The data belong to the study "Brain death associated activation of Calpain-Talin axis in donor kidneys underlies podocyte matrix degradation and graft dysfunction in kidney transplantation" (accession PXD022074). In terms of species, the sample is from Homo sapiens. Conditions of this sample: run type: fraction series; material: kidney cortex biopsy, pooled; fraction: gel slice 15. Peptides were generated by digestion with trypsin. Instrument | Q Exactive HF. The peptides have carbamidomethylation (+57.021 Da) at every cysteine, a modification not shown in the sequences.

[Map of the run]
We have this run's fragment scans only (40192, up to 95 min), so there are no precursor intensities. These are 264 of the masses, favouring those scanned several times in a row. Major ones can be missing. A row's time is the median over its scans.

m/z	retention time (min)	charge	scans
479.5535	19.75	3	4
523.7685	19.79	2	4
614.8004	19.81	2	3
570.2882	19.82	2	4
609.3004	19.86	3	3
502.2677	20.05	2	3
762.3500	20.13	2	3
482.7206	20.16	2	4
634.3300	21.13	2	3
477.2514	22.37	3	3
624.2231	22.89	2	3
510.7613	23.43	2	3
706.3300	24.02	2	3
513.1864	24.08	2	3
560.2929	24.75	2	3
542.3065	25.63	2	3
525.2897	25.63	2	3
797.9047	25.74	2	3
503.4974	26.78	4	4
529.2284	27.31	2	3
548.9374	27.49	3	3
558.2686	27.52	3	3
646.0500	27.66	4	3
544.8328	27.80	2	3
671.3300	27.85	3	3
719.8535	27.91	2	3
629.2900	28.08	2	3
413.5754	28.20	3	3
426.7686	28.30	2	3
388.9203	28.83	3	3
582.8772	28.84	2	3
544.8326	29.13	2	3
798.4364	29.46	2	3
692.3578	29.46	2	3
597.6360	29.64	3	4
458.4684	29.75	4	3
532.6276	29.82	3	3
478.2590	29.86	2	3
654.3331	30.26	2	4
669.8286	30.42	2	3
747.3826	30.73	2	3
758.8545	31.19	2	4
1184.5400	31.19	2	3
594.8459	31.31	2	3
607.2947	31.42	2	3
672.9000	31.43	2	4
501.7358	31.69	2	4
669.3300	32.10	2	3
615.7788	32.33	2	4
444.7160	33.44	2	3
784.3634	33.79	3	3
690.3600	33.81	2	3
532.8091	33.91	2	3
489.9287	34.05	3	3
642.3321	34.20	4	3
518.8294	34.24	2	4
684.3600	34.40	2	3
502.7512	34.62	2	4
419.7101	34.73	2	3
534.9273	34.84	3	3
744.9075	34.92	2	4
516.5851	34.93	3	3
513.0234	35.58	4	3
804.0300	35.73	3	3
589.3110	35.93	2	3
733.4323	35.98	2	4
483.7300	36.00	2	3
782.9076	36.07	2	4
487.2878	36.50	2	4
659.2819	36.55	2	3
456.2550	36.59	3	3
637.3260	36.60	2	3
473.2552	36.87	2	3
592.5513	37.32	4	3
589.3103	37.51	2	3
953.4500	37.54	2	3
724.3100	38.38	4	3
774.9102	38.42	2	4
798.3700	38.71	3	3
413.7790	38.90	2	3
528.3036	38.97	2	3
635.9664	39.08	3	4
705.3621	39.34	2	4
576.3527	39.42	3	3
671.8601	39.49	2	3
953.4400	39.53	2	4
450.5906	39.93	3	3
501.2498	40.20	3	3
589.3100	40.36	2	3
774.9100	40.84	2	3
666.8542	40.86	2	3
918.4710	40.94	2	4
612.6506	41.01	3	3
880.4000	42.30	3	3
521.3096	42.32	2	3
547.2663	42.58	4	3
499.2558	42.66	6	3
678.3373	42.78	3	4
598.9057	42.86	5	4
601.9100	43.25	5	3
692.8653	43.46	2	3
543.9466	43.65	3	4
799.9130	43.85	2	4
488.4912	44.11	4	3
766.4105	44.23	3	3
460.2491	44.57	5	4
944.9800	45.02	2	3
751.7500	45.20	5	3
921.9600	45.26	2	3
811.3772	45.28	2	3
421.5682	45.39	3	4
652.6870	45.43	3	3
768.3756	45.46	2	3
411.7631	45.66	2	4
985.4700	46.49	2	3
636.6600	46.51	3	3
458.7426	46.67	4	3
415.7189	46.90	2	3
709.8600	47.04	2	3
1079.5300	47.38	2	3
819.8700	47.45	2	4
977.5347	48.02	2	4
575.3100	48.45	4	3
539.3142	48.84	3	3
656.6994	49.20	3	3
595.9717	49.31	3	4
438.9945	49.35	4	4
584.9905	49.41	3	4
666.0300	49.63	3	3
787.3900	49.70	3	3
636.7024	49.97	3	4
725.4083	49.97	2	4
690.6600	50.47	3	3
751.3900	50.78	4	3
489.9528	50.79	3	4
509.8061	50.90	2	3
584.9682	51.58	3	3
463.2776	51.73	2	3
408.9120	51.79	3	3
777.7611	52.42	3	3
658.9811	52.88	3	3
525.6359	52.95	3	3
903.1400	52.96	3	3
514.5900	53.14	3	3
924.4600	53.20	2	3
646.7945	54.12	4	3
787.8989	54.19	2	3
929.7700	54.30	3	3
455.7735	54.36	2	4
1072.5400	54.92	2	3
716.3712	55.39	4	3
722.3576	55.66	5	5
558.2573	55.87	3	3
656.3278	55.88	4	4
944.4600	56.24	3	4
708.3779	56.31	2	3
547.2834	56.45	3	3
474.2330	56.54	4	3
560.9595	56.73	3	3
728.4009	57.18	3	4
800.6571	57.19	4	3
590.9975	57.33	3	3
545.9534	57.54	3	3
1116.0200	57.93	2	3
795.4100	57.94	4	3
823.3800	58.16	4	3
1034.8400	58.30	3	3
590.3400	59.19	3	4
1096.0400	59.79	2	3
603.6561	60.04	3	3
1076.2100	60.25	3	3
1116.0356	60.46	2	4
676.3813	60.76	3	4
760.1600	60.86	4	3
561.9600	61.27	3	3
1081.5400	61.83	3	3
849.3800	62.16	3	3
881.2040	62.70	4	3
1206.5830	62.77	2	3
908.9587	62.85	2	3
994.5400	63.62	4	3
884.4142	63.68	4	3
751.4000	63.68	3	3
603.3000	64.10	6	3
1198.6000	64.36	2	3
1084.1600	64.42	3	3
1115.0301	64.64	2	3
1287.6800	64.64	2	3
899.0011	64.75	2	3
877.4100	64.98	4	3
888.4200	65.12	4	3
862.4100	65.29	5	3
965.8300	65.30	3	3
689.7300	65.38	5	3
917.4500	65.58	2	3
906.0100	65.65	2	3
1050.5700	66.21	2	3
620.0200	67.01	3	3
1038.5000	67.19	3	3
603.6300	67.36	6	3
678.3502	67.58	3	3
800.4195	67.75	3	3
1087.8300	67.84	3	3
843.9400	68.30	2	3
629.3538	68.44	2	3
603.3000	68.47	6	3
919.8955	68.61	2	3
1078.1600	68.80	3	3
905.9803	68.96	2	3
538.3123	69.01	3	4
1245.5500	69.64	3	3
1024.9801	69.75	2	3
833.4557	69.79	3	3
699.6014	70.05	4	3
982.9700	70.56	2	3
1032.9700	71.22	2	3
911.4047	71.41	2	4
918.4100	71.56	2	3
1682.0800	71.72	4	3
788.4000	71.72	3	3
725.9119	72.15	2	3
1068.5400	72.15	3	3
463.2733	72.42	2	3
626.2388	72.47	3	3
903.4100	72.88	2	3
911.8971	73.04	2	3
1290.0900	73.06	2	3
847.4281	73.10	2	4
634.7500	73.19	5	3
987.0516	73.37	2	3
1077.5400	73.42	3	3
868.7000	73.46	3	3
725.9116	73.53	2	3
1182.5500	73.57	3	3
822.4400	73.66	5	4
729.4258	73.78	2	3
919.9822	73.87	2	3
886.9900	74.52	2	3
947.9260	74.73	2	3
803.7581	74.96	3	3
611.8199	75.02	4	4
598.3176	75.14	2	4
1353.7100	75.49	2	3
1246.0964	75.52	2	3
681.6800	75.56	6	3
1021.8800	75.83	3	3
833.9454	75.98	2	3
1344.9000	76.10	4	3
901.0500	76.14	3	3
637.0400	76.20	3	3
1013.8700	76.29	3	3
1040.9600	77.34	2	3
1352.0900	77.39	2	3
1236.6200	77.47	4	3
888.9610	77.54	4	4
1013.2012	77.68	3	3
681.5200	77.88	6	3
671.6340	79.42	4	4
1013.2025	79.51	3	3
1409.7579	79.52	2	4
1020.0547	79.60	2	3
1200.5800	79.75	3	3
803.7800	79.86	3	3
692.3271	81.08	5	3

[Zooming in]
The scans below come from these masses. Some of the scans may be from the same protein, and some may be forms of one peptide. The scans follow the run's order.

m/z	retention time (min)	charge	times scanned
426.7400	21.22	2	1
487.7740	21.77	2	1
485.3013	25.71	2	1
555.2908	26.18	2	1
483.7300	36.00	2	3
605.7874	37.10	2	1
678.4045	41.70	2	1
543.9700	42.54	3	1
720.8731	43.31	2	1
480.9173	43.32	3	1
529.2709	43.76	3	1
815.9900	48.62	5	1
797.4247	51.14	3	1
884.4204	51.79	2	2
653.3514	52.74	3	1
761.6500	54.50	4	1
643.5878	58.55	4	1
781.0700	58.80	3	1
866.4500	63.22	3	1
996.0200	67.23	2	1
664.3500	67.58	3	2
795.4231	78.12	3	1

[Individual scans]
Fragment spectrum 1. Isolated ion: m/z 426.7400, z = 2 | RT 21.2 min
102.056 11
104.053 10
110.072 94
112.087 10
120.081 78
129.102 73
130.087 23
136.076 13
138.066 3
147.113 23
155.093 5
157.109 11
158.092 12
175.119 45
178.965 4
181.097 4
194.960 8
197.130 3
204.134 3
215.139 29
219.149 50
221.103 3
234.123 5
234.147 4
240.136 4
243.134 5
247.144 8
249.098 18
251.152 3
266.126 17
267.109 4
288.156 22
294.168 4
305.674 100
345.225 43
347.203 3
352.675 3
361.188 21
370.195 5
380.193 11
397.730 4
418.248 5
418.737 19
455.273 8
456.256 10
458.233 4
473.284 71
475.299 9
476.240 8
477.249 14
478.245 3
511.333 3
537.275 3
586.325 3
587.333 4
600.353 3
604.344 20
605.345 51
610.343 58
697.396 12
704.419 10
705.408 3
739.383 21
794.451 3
Ions assigned:
175.119  y1
345.225  y3
473.284  y4
610.343  y5
305.674  y5²⁺
739.383  y6
370.195  y6²⁺
243.134  b2
380.193  b3
157.109  y1-H2O
158.092  y1-NH3
455.273  y4-H2O
456.256  y4-NH3
361.188  y6-H2O²⁺
215.139  a2
249.098  int EH-H2O
266.126  int HQ
267.109  int EH
102.056  E immonium
110.072  H immonium
112.087  R-NH3 immonium
Proposed peptide: LEHQGIR
Probability correct: 99%

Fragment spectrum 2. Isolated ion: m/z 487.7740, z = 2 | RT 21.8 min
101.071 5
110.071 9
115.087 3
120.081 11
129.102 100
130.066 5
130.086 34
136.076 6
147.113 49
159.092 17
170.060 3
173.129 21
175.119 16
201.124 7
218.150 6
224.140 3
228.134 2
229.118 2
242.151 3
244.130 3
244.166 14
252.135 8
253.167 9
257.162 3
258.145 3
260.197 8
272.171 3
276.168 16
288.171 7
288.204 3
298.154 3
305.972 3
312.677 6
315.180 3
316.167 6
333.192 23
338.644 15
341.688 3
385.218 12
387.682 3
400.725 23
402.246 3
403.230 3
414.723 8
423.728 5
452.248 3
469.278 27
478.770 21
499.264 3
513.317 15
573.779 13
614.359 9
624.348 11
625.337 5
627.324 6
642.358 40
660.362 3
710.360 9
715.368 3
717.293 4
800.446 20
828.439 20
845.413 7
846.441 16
Ions assigned:
147.113  y1
333.192  y2
385.218  b3
513.317  b4
257.162  b4²⁺
642.358  b5
828.439  b6
414.723  b6²⁺
129.102  y1-H2O
130.086  y1-NH3
315.180  y2-H2O
316.167  y2-NH3
253.167  b2-NH3
624.348  b5-H2O
625.337  b5-NH3
312.677  b5-H2O²⁺
614.359  a5
800.446  a6
478.770  p-H2O²⁺
159.092  W immonium
Proposed peptide: LRDKEWK
Probability correct: 90%

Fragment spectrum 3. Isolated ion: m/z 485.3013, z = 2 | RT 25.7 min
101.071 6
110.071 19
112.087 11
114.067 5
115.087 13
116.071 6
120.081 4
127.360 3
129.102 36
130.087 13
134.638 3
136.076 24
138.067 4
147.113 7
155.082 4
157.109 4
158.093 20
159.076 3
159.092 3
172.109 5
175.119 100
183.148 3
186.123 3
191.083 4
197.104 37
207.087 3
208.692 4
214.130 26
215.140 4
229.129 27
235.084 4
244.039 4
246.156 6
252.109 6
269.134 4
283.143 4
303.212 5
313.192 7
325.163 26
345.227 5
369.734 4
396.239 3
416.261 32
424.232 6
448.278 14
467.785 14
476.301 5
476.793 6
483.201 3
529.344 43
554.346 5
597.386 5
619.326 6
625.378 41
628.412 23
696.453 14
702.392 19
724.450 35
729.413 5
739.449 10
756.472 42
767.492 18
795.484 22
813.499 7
Ions assigned:
175.119  y1
246.156  y2
345.227  y3
416.261  y4
529.344  y5
628.412  y6
756.472  y7
214.130  b2
554.346  b5
625.378  b6
313.192  b6²⁺
724.450  b7
795.484  b8
157.109  y1-H2O
158.093  y1-NH3
229.129  y2-NH3
739.449  y7-NH3
448.278  y8-NH3²⁺
197.104  b2-NH3
325.163  b3-NH3
424.232  b4-NH3
597.386  a6
696.453  a7
767.492  a8
476.301  p-H2O²⁺
476.793  p-NH3²⁺
101.071  Q immonium
112.087  R-NH3 immonium
Proposed peptide: GRQVIAVAR
Probability correct: 99%

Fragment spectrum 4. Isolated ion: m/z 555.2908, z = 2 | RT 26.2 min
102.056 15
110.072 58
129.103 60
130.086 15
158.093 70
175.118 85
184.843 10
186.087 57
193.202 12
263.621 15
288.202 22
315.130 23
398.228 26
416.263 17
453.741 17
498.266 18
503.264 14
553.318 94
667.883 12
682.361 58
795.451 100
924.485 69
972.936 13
Ions assigned:
175.118  y1
288.202  y2
416.263  y3
553.318  y4
682.361  y5
795.451  y6
398.228  y6²⁺
924.485  y7
498.266  y8²⁺
186.087  b2
315.130  b3
453.741  y7-H2O²⁺
158.093  a2
102.056  E immonium
110.072  H immonium
Proposed peptide: NAELEHQLR
Probability correct: 99%

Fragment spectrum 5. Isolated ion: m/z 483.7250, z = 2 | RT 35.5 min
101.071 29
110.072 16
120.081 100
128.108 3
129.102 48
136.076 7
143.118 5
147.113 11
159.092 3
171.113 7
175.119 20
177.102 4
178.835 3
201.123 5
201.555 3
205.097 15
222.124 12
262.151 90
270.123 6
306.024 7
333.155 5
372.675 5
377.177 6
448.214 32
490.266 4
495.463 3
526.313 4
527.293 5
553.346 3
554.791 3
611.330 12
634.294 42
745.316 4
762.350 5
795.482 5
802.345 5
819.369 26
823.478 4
Ions assigned:
175.119  y1
262.151  y2
377.177  y3
448.214  y4
634.294  y5
762.350  y6
819.369  y7
205.097  b2
333.155  b3
372.675  y6-H2O²⁺
802.345  y7-NH3
177.102  a2
101.071  Q immonium
120.081  F immonium
159.092  W immonium
Proposed peptide: FGQWADSR
Probability correct: 99%

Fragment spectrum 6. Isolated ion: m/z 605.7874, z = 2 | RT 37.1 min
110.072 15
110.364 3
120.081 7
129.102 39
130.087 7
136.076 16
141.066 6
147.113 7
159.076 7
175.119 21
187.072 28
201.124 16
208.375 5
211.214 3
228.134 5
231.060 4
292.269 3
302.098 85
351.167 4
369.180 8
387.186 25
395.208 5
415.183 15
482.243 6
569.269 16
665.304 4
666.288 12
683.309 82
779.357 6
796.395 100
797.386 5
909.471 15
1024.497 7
Ions assigned:
175.119  y1
395.208  y3
569.269  y5
683.309  y6
796.395  y7
909.471  y8
1024.497  y9
187.072  b2
302.098  b3
415.183  b4
665.304  y6-H2O
666.288  y6-NH3
159.076  a2
387.186  a4
228.134  int IN
231.060  int DD
136.076  Y immonium
Proposed peptide: ADDIINSSGYR
Probability correct: 99%

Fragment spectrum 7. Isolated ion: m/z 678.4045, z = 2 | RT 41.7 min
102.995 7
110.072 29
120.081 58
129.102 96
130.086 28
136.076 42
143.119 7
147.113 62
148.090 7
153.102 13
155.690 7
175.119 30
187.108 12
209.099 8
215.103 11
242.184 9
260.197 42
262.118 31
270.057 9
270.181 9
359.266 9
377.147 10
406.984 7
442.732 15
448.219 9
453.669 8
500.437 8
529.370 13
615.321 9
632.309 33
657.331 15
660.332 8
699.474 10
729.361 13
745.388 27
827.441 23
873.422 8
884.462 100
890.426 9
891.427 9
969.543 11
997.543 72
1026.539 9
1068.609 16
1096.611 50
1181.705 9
Ions assigned:
147.113  y1
260.197  y2
359.266  y3
529.370  y5
699.474  y7
657.331  b6
827.441  b8
884.462  b9
442.732  b9²⁺
997.543  b10
1096.611  b11
129.102  y1-H2O
130.086  y1-NH3
242.184  y2-H2O
969.543  a10
1068.609  a11
270.181  int VGI
Proposed peptide: VRNATDAVGIVLK
Probability correct: 99%

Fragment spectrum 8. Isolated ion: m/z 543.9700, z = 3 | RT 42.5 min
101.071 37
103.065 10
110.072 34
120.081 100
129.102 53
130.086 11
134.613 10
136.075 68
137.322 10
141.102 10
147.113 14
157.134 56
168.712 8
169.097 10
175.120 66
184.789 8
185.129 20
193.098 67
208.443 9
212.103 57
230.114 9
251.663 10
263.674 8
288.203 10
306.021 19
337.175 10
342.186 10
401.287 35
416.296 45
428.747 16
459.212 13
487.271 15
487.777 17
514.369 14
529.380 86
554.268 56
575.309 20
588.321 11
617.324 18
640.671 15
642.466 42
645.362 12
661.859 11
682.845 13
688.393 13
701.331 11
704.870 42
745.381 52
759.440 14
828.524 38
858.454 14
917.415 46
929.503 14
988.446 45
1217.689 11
Ions assigned:
147.113  y1
416.296  y3
529.380  y4
642.466  y5
828.524  y7
342.186  b3
554.268  b5
701.331  b6
917.415  b8
459.212  b8²⁺
988.446  b9
129.102  y1-H2O
130.086  y1-NH3
101.071  Q immonium
120.081  F immonium
Proposed peptide: GQRPDFTDAIILRK
Probability correct: 90%

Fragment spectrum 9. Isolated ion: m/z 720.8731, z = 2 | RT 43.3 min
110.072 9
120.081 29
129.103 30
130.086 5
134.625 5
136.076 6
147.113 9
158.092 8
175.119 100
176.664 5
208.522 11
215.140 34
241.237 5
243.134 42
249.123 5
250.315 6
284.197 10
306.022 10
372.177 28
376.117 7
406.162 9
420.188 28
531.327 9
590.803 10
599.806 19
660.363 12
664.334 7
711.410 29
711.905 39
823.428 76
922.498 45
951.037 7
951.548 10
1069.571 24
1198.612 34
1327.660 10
Ions assigned:
175.119  y1
531.327  y4
660.363  y5
823.428  y6
922.498  y7
1069.571  y8
1198.612  y9
599.806  y9²⁺
1327.660  y10
664.334  y10²⁺
243.134  b2
372.177  b3
158.092  y1-NH3
590.803  y9-H2O²⁺
215.140  a2
406.162  int EEF
120.081  F immonium
136.076  Y immonium
Proposed peptide: IEEFVYEKLDR
Probability correct: 99%

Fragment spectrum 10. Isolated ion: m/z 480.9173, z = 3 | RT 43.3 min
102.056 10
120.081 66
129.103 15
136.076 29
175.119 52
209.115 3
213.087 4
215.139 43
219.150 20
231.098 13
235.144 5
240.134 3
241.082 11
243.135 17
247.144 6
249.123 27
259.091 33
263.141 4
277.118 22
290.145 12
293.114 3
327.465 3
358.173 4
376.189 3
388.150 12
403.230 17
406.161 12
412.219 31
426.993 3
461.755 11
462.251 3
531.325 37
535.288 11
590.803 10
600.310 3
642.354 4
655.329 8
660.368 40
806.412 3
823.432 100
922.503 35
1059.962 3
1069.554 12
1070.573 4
The same neutral mass as scan 9, in a different charge state and at about the same time. Shared peaks include scan 9's b2, y1, y4, y5, y6 and y7.
Ions assigned:
175.119  y1
290.145  y2
403.230  y3
531.325  y4
660.368  y5
823.432  y6
412.219  y6²⁺
922.503  y7
461.755  y7²⁺
535.288  y8²⁺
243.135  b2
642.354  y5-H2O
806.412  y6-NH3
590.803  y9-H2O²⁺
655.329  y10-H2O²⁺
600.310  b5-H2O
215.139  a2
219.150  int FV-CO
231.098  int EE-CO
235.144  int VY-CO
241.082  int EE-H2O
247.144  int FV
249.123  int EF-CO
259.091  int EE
263.141  int VY
277.118  int EF
293.114  int YE
376.189  int EFV
388.150  int EEF-H2O
406.161  int EEF
102.056  E immonium
120.081  F immonium
136.076  Y immonium
Proposed peptide: IEEFVYEKLDR
Probability correct: 99%

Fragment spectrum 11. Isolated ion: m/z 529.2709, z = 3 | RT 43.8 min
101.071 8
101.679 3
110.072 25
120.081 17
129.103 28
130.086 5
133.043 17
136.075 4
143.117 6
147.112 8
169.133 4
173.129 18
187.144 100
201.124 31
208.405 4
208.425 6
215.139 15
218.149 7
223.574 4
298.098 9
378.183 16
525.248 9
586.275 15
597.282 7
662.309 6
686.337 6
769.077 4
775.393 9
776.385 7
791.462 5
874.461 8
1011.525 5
Ions assigned:
147.112  y1
218.149  y2
378.183  y3
525.248  y4
662.309  y5
775.393  y6
874.461  y7
1011.525  y8
586.275  y9²⁺
686.337  y11²⁺
215.139  b2
129.103  y1-H2O
130.086  y1-NH3
201.124  y2-NH3
187.144  a2
298.098  int CH
110.072  H immonium
120.081  F immonium
133.043  C(cam) immonium
Proposed peptide: TLSLCHVIHFCAK
Probability correct: 99%

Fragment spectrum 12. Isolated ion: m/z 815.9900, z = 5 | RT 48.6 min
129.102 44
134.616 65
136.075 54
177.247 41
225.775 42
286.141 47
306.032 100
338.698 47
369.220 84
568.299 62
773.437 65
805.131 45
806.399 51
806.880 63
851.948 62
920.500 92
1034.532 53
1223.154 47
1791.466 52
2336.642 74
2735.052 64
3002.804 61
Ions assigned:
369.220  y3
338.698  y6²⁺
773.437  y7
920.500  y8
851.948  y15²⁺
568.299  y15³⁺
136.075  Y immonium
Proposed peptide: TNENDPAKHGDQHEGQHYNISPQDLETVFPHGLPPR at M+1
Probability correct: 40%
Other possibilities: TN(deam)ENDPAKHGDQHEGQHYNISPQDLETVFPHGLPPR (5%); TNENDPAKHGDQHEGQHYN(deam)ISPQDLETVFPHGLPPR (5%)
A deamidated peptide is hard to tell from a heavier isotope of the unmodified one.

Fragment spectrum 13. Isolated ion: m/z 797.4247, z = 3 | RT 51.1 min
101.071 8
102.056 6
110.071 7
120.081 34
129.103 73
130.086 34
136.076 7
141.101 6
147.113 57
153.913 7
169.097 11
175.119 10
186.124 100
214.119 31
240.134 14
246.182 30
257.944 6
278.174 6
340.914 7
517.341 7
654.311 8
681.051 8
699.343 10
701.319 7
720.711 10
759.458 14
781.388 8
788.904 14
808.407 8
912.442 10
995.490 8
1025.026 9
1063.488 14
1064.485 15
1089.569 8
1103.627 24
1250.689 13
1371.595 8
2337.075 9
Ions assigned:
147.113  y1
246.182  y2
517.341  y5
759.458  y7
1103.627  y10
1250.689  y11
214.119  b2
699.343  b6
912.442  b8
129.103  y1-H2O
130.086  y1-NH3
781.388  b7-NH3
186.124  a2
101.071  Q immonium
102.056  E immonium
120.081  F immonium
Proposed peptide: NVQKNDVNVEFSEKELSALVK
Probability correct: 90%

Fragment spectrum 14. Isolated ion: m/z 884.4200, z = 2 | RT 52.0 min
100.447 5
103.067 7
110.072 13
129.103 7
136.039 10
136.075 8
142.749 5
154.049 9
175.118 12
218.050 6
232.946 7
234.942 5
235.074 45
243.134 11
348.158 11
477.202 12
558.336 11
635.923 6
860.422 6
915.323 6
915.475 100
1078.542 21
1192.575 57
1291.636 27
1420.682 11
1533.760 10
Ions assigned:
175.118  y1
558.336  y5
915.475  y8
1078.542  y9
1192.575  y10
1291.636  y11
1420.682  y12
1533.760  y13
235.074  b2
348.158  b3
477.202  b4
243.134  int LE
136.075  Y immonium
Proposed peptide: SM(ox)LEVNYPMENGIVR
Probability correct: 99%

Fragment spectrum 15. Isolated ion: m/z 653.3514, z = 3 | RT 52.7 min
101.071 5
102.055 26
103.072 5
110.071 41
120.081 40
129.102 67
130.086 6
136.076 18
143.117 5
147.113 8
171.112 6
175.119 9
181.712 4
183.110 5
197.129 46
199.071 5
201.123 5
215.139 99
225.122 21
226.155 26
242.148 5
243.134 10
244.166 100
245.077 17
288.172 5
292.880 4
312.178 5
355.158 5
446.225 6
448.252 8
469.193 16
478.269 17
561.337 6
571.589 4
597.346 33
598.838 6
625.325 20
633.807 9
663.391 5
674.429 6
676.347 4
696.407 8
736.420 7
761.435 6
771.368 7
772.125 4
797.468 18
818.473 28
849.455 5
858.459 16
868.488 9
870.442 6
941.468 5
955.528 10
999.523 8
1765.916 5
Ions assigned:
147.113  y1
244.166  y2
448.252  y4
561.337  y5
674.429  y6
818.473  y8
955.528  y9
478.269  y9²⁺
598.838  y11²⁺
736.420  y13²⁺
858.459  y15²⁺
243.134  b2
129.102  y1-H2O
130.086  y1-NH3
226.155  y2-H2O
849.455  y15-H2O²⁺
225.122  b2-H2O
469.193  b4-H2O
633.807  b11-H2O²⁺
102.055  a1
215.139  a2
143.117  int LG-CO
171.112  int LG
183.110  int SI-H2O
201.123  int SI
242.148  int LQ
245.077  int ED
101.071  Q immonium
110.071  H immonium
120.081  F immonium
Proposed peptide: ELEDFKLQHGSILGFPK
Probability correct: 99%

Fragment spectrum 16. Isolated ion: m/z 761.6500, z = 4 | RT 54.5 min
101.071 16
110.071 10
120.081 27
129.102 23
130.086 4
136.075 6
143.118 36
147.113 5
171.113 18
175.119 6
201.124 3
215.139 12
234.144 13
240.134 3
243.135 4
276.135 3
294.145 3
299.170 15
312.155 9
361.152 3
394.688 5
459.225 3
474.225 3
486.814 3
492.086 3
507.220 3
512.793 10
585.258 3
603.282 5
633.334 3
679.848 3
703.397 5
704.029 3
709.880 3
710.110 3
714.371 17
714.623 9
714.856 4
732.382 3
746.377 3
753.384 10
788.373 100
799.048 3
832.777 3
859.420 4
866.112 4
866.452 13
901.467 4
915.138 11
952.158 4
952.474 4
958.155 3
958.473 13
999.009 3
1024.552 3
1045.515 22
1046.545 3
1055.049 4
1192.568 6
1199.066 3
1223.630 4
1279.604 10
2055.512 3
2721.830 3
Ions assigned:
147.113  y1
234.144  y2
703.397  y6
512.793  y9²⁺
999.009  y18²⁺
704.029  y19³⁺
866.452  y23³⁺
958.155  y25³⁺
171.113  b2
299.170  b3
1046.545  b9
952.474  b17²⁺
1045.515  b19²⁺
129.102  y1-H2O
130.086  y1-NH3
143.118  a2
101.071  Q immonium
110.071  H immonium
120.081  F immonium
Proposed peptide: AVQFTEEKLGQ(deam)AEKTELDAHLENLLSK at M+1
Probability correct: 70%
Other possibilities: AVQFTEEKLGQAEKTELDAHLENLLSK at M+2 (15%)
A deamidated peptide is hard to tell from a heavier isotope of the unmodified one.

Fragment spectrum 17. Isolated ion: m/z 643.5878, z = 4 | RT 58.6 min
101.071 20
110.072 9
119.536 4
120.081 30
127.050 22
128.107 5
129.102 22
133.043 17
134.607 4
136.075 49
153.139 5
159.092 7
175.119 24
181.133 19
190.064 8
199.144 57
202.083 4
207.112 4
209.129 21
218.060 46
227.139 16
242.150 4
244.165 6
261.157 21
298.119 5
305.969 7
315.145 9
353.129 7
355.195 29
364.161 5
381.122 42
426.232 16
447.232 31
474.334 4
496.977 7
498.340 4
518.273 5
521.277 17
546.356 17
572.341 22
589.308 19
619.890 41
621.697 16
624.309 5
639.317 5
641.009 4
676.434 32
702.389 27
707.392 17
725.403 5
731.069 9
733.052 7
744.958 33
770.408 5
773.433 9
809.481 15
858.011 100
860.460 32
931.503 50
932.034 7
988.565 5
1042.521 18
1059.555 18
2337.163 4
Ions assigned:
175.119  y1
498.340  y4
546.356  y10²⁺
619.890  y11²⁺
676.434  y12²⁺
744.958  y13²⁺
496.977  y13³⁺
809.481  y14²⁺
858.011  y15²⁺
572.341  y15³⁺
988.565  y17²⁺
707.392  y19³⁺
731.069  y20³⁺
218.060  b2
381.122  b3
133.043  a1
190.064  a2
353.129  a3
202.083  int SN
364.161  int PEH
624.309  int PEHIF
110.072  H immonium
120.081  F immonium
136.075  Y immonium
Proposed peptide: CGYAGSNFPEHIFPALVGRPIIR
Probability correct: 99%

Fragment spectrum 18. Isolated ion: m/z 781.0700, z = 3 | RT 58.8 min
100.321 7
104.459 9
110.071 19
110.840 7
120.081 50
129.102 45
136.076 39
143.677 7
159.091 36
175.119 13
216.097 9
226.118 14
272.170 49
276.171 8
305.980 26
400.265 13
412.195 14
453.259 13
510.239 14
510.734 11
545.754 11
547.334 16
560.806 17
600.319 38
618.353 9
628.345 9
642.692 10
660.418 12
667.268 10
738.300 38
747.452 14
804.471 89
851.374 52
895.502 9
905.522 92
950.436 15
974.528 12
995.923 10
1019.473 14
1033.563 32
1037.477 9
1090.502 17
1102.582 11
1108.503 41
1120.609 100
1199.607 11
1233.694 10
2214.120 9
Ions assigned:
175.119  y1
272.170  y2
400.265  y3
547.334  y4
660.418  y5
747.452  y6
804.471  y7
905.522  y8
453.259  y8²⁺
1033.563  y9
1120.609  y10
560.806  y10²⁺
1233.694  y11
642.692  y19³⁺
667.268  b6
738.300  b7
851.374  b8
950.436  b9
1037.477  b10
1108.503  b11
1102.582  y10-H2O
1019.473  b10-H2O
510.239  b10-H2O²⁺
510.734  b10-NH3²⁺
1090.502  b11-H2O
545.754  b11-H2O²⁺
216.097  int SQ
276.171  int FK
110.071  H immonium
120.081  F immonium
159.091  W immonium
Proposed peptide: NDWHGGAIVSALSQTGSLFKPR
Probability correct: 99%

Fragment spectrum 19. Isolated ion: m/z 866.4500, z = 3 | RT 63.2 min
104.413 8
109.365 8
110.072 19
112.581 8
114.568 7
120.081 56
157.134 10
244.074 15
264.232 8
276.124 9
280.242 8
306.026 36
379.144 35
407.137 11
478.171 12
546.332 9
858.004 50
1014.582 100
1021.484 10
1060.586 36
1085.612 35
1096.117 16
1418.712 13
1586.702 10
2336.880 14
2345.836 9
Ions assigned:
858.004  y15²⁺
1060.586  y19²⁺
244.074  b2
407.137  b3
478.171  b4
379.144  a3
110.072  H immonium
120.081  F immonium
Proposed peptide: (+26)-CGYAGSNFPEHIFPALVGRPIIR
Probability correct: 40%

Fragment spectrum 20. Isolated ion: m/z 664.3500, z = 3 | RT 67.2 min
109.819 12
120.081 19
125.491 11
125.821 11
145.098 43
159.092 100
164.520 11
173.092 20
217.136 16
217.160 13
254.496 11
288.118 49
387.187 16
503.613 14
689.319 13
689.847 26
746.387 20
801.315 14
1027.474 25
Ions assigned:
689.847  y12²⁺
746.387  y13²⁺
173.092  b2
288.118  b3
387.187  b4
145.098  a2
Proposed peptide: TADVIIMMLDATKGEVQR
Probability correct: 90%

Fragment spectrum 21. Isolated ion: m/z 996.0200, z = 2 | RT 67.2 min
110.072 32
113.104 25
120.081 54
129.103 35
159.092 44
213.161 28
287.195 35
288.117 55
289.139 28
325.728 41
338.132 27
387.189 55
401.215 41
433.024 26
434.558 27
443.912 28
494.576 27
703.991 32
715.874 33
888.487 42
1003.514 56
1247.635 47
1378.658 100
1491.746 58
Ions assigned:
888.487  y8
1003.514  y9
1247.635  y11
1378.658  y12
1491.746  y13
288.117  b3
387.189  b4
213.161  int VI
Proposed peptide: TADVIIMMLDATKGEVQR
Probability correct: 90%

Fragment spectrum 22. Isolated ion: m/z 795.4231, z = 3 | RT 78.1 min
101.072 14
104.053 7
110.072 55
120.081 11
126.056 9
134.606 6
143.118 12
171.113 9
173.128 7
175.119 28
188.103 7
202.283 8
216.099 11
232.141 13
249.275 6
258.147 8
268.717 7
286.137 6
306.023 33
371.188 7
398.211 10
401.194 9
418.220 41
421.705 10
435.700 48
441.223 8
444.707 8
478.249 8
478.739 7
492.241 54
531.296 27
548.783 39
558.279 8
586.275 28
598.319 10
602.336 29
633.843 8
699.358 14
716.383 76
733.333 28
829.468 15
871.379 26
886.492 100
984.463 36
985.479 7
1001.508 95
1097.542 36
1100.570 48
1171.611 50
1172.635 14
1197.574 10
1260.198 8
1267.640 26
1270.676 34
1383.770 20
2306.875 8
Ions assigned:
175.119  y1
232.141  y2
418.220  y3
531.296  y4
602.336  y5
716.383  y6
829.468  y7
886.492  y8
1001.508  y9
1100.570  y10
1171.611  y11
1270.676  y12
216.099  b2
444.707  b8²⁺
1383.770  b13
401.194  y3-NH3
699.358  y6-NH3
586.275  b6-H2O
733.333  b7-H2O
871.379  b8-NH3
435.700  b8-H2O²⁺
984.463  b9-NH3
492.241  b9-H2O²⁺
1097.542  b10-NH3
548.783  b10-H2O²⁺
598.319  b11-H2O²⁺
1267.640  b12-NH3
633.843  b12-H2O²⁺
101.072  a1
188.103  a2
143.118  int LG-CO
171.113  int LG
258.147  int SLG
286.137  int AVD
104.053  M immonium
110.072  H immonium
120.081  F immonium
Proposed peptide: QSSLGMFHLLVAVDGINALWGR
Probability correct: 99%

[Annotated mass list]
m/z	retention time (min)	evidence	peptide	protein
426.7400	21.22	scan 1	LEHQGIR	VPS26A
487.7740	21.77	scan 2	LRDKEWK	ACSM2B (or a close relative)
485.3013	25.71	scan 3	GRQVIAVAR	DRG1 (or a close relative)
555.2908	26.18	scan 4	NAELEHQLR	HOMER3
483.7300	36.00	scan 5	FGQWADSR	HOMER3 (or a close relative)
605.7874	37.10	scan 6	ADDIINSSGYR	ACSM2B
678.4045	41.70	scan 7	VRNATDAVGIVLK	DAP3
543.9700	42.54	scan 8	GQRPDFTDAIILRK	DRG2
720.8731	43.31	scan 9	IEEFVYEKLDR	SH3GLB1
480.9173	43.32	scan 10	IEEFVYEKLDR	SH3GLB1
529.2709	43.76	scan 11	TLSLCHVIHFCAK	DAP3
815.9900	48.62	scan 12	TNENDPAKHGDQHEGQHYNISPQDLETVFPHGLPPR at M+1 (only a guess)	DAP3, if the peptide is right
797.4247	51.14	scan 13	NVQKNDVNVEFSEKELSALVK	SUGT1
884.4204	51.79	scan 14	SM(ox)LEVNYPMENGIVR	ACTR2
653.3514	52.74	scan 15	ELEDFKLQHGSILGFPK	GLUD1 (or a close relative)
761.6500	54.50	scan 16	AVQFTEEKLGQ(deam)AEKTELDAHLENLLSK at M+1 (uncertain)	SH3GLB1
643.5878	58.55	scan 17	CGYAGSNFPEHIFPALVGRPIIR	ACTR2
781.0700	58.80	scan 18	NDWHGGAIVSALSQTGSLFKPR	DAP3
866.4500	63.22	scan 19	(+26)-CGYAGSNFPEHIFPALVGRPIIR (only a guess)	ACTR2, if the peptide is right
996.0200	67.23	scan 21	TADVIIMMLDATKGEVQR	DRG2
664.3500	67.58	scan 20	TADVIIMMLDATKGEVQR	DRG2
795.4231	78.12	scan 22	QSSLGMFHLLVAVDGINALWGR	DAP3

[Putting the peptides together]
- Scans 2 and 6: 2 peptides of Acyl-coenzyme A synthetase ACSM2B, mitochondrial (ACSM2B, Q68CK6). These scans cover residues 462-472 and 563-569 of its 577 residues. 1 of the peptides could also come from a close relative.
- Scans 4 and 5: 2 peptides of Homer protein homolog 3 (HOMER3, Q9NSC5). These scans cover residues 77-84 and 304-312 of its 361 residues. 1 of the peptides could also come from a close relative.
- Scans 7, 11, 18 and 22: 4 peptides of Small ribosomal subunit protein mS29 (DAP3, P51398). These scans cover residues 135-147, 233-245, 250-271 and 299-320 of its 398 residues. Scan 12 may belong here too.
- Scans 8, 20 and 21: 2 peptides of Developmentally-regulated GTP-binding protein 2 (DRG2, P55039). These scans cover residues 139-156 and 298-311 of its 364 residues.
- Scans 9, 10 and 16: 2 peptides of Endophilin-B1 (SH3GLB1, Q9Y371). These scans cover residues 22-48 and 75-85 of its 365 residues.
- Scans 14 and 17: 2 peptides of Actin-related protein 2 (ACTR2, P61160). These scans cover residues 20-42 and 66-80 of its 394 residues. Scan 19 may belong here too.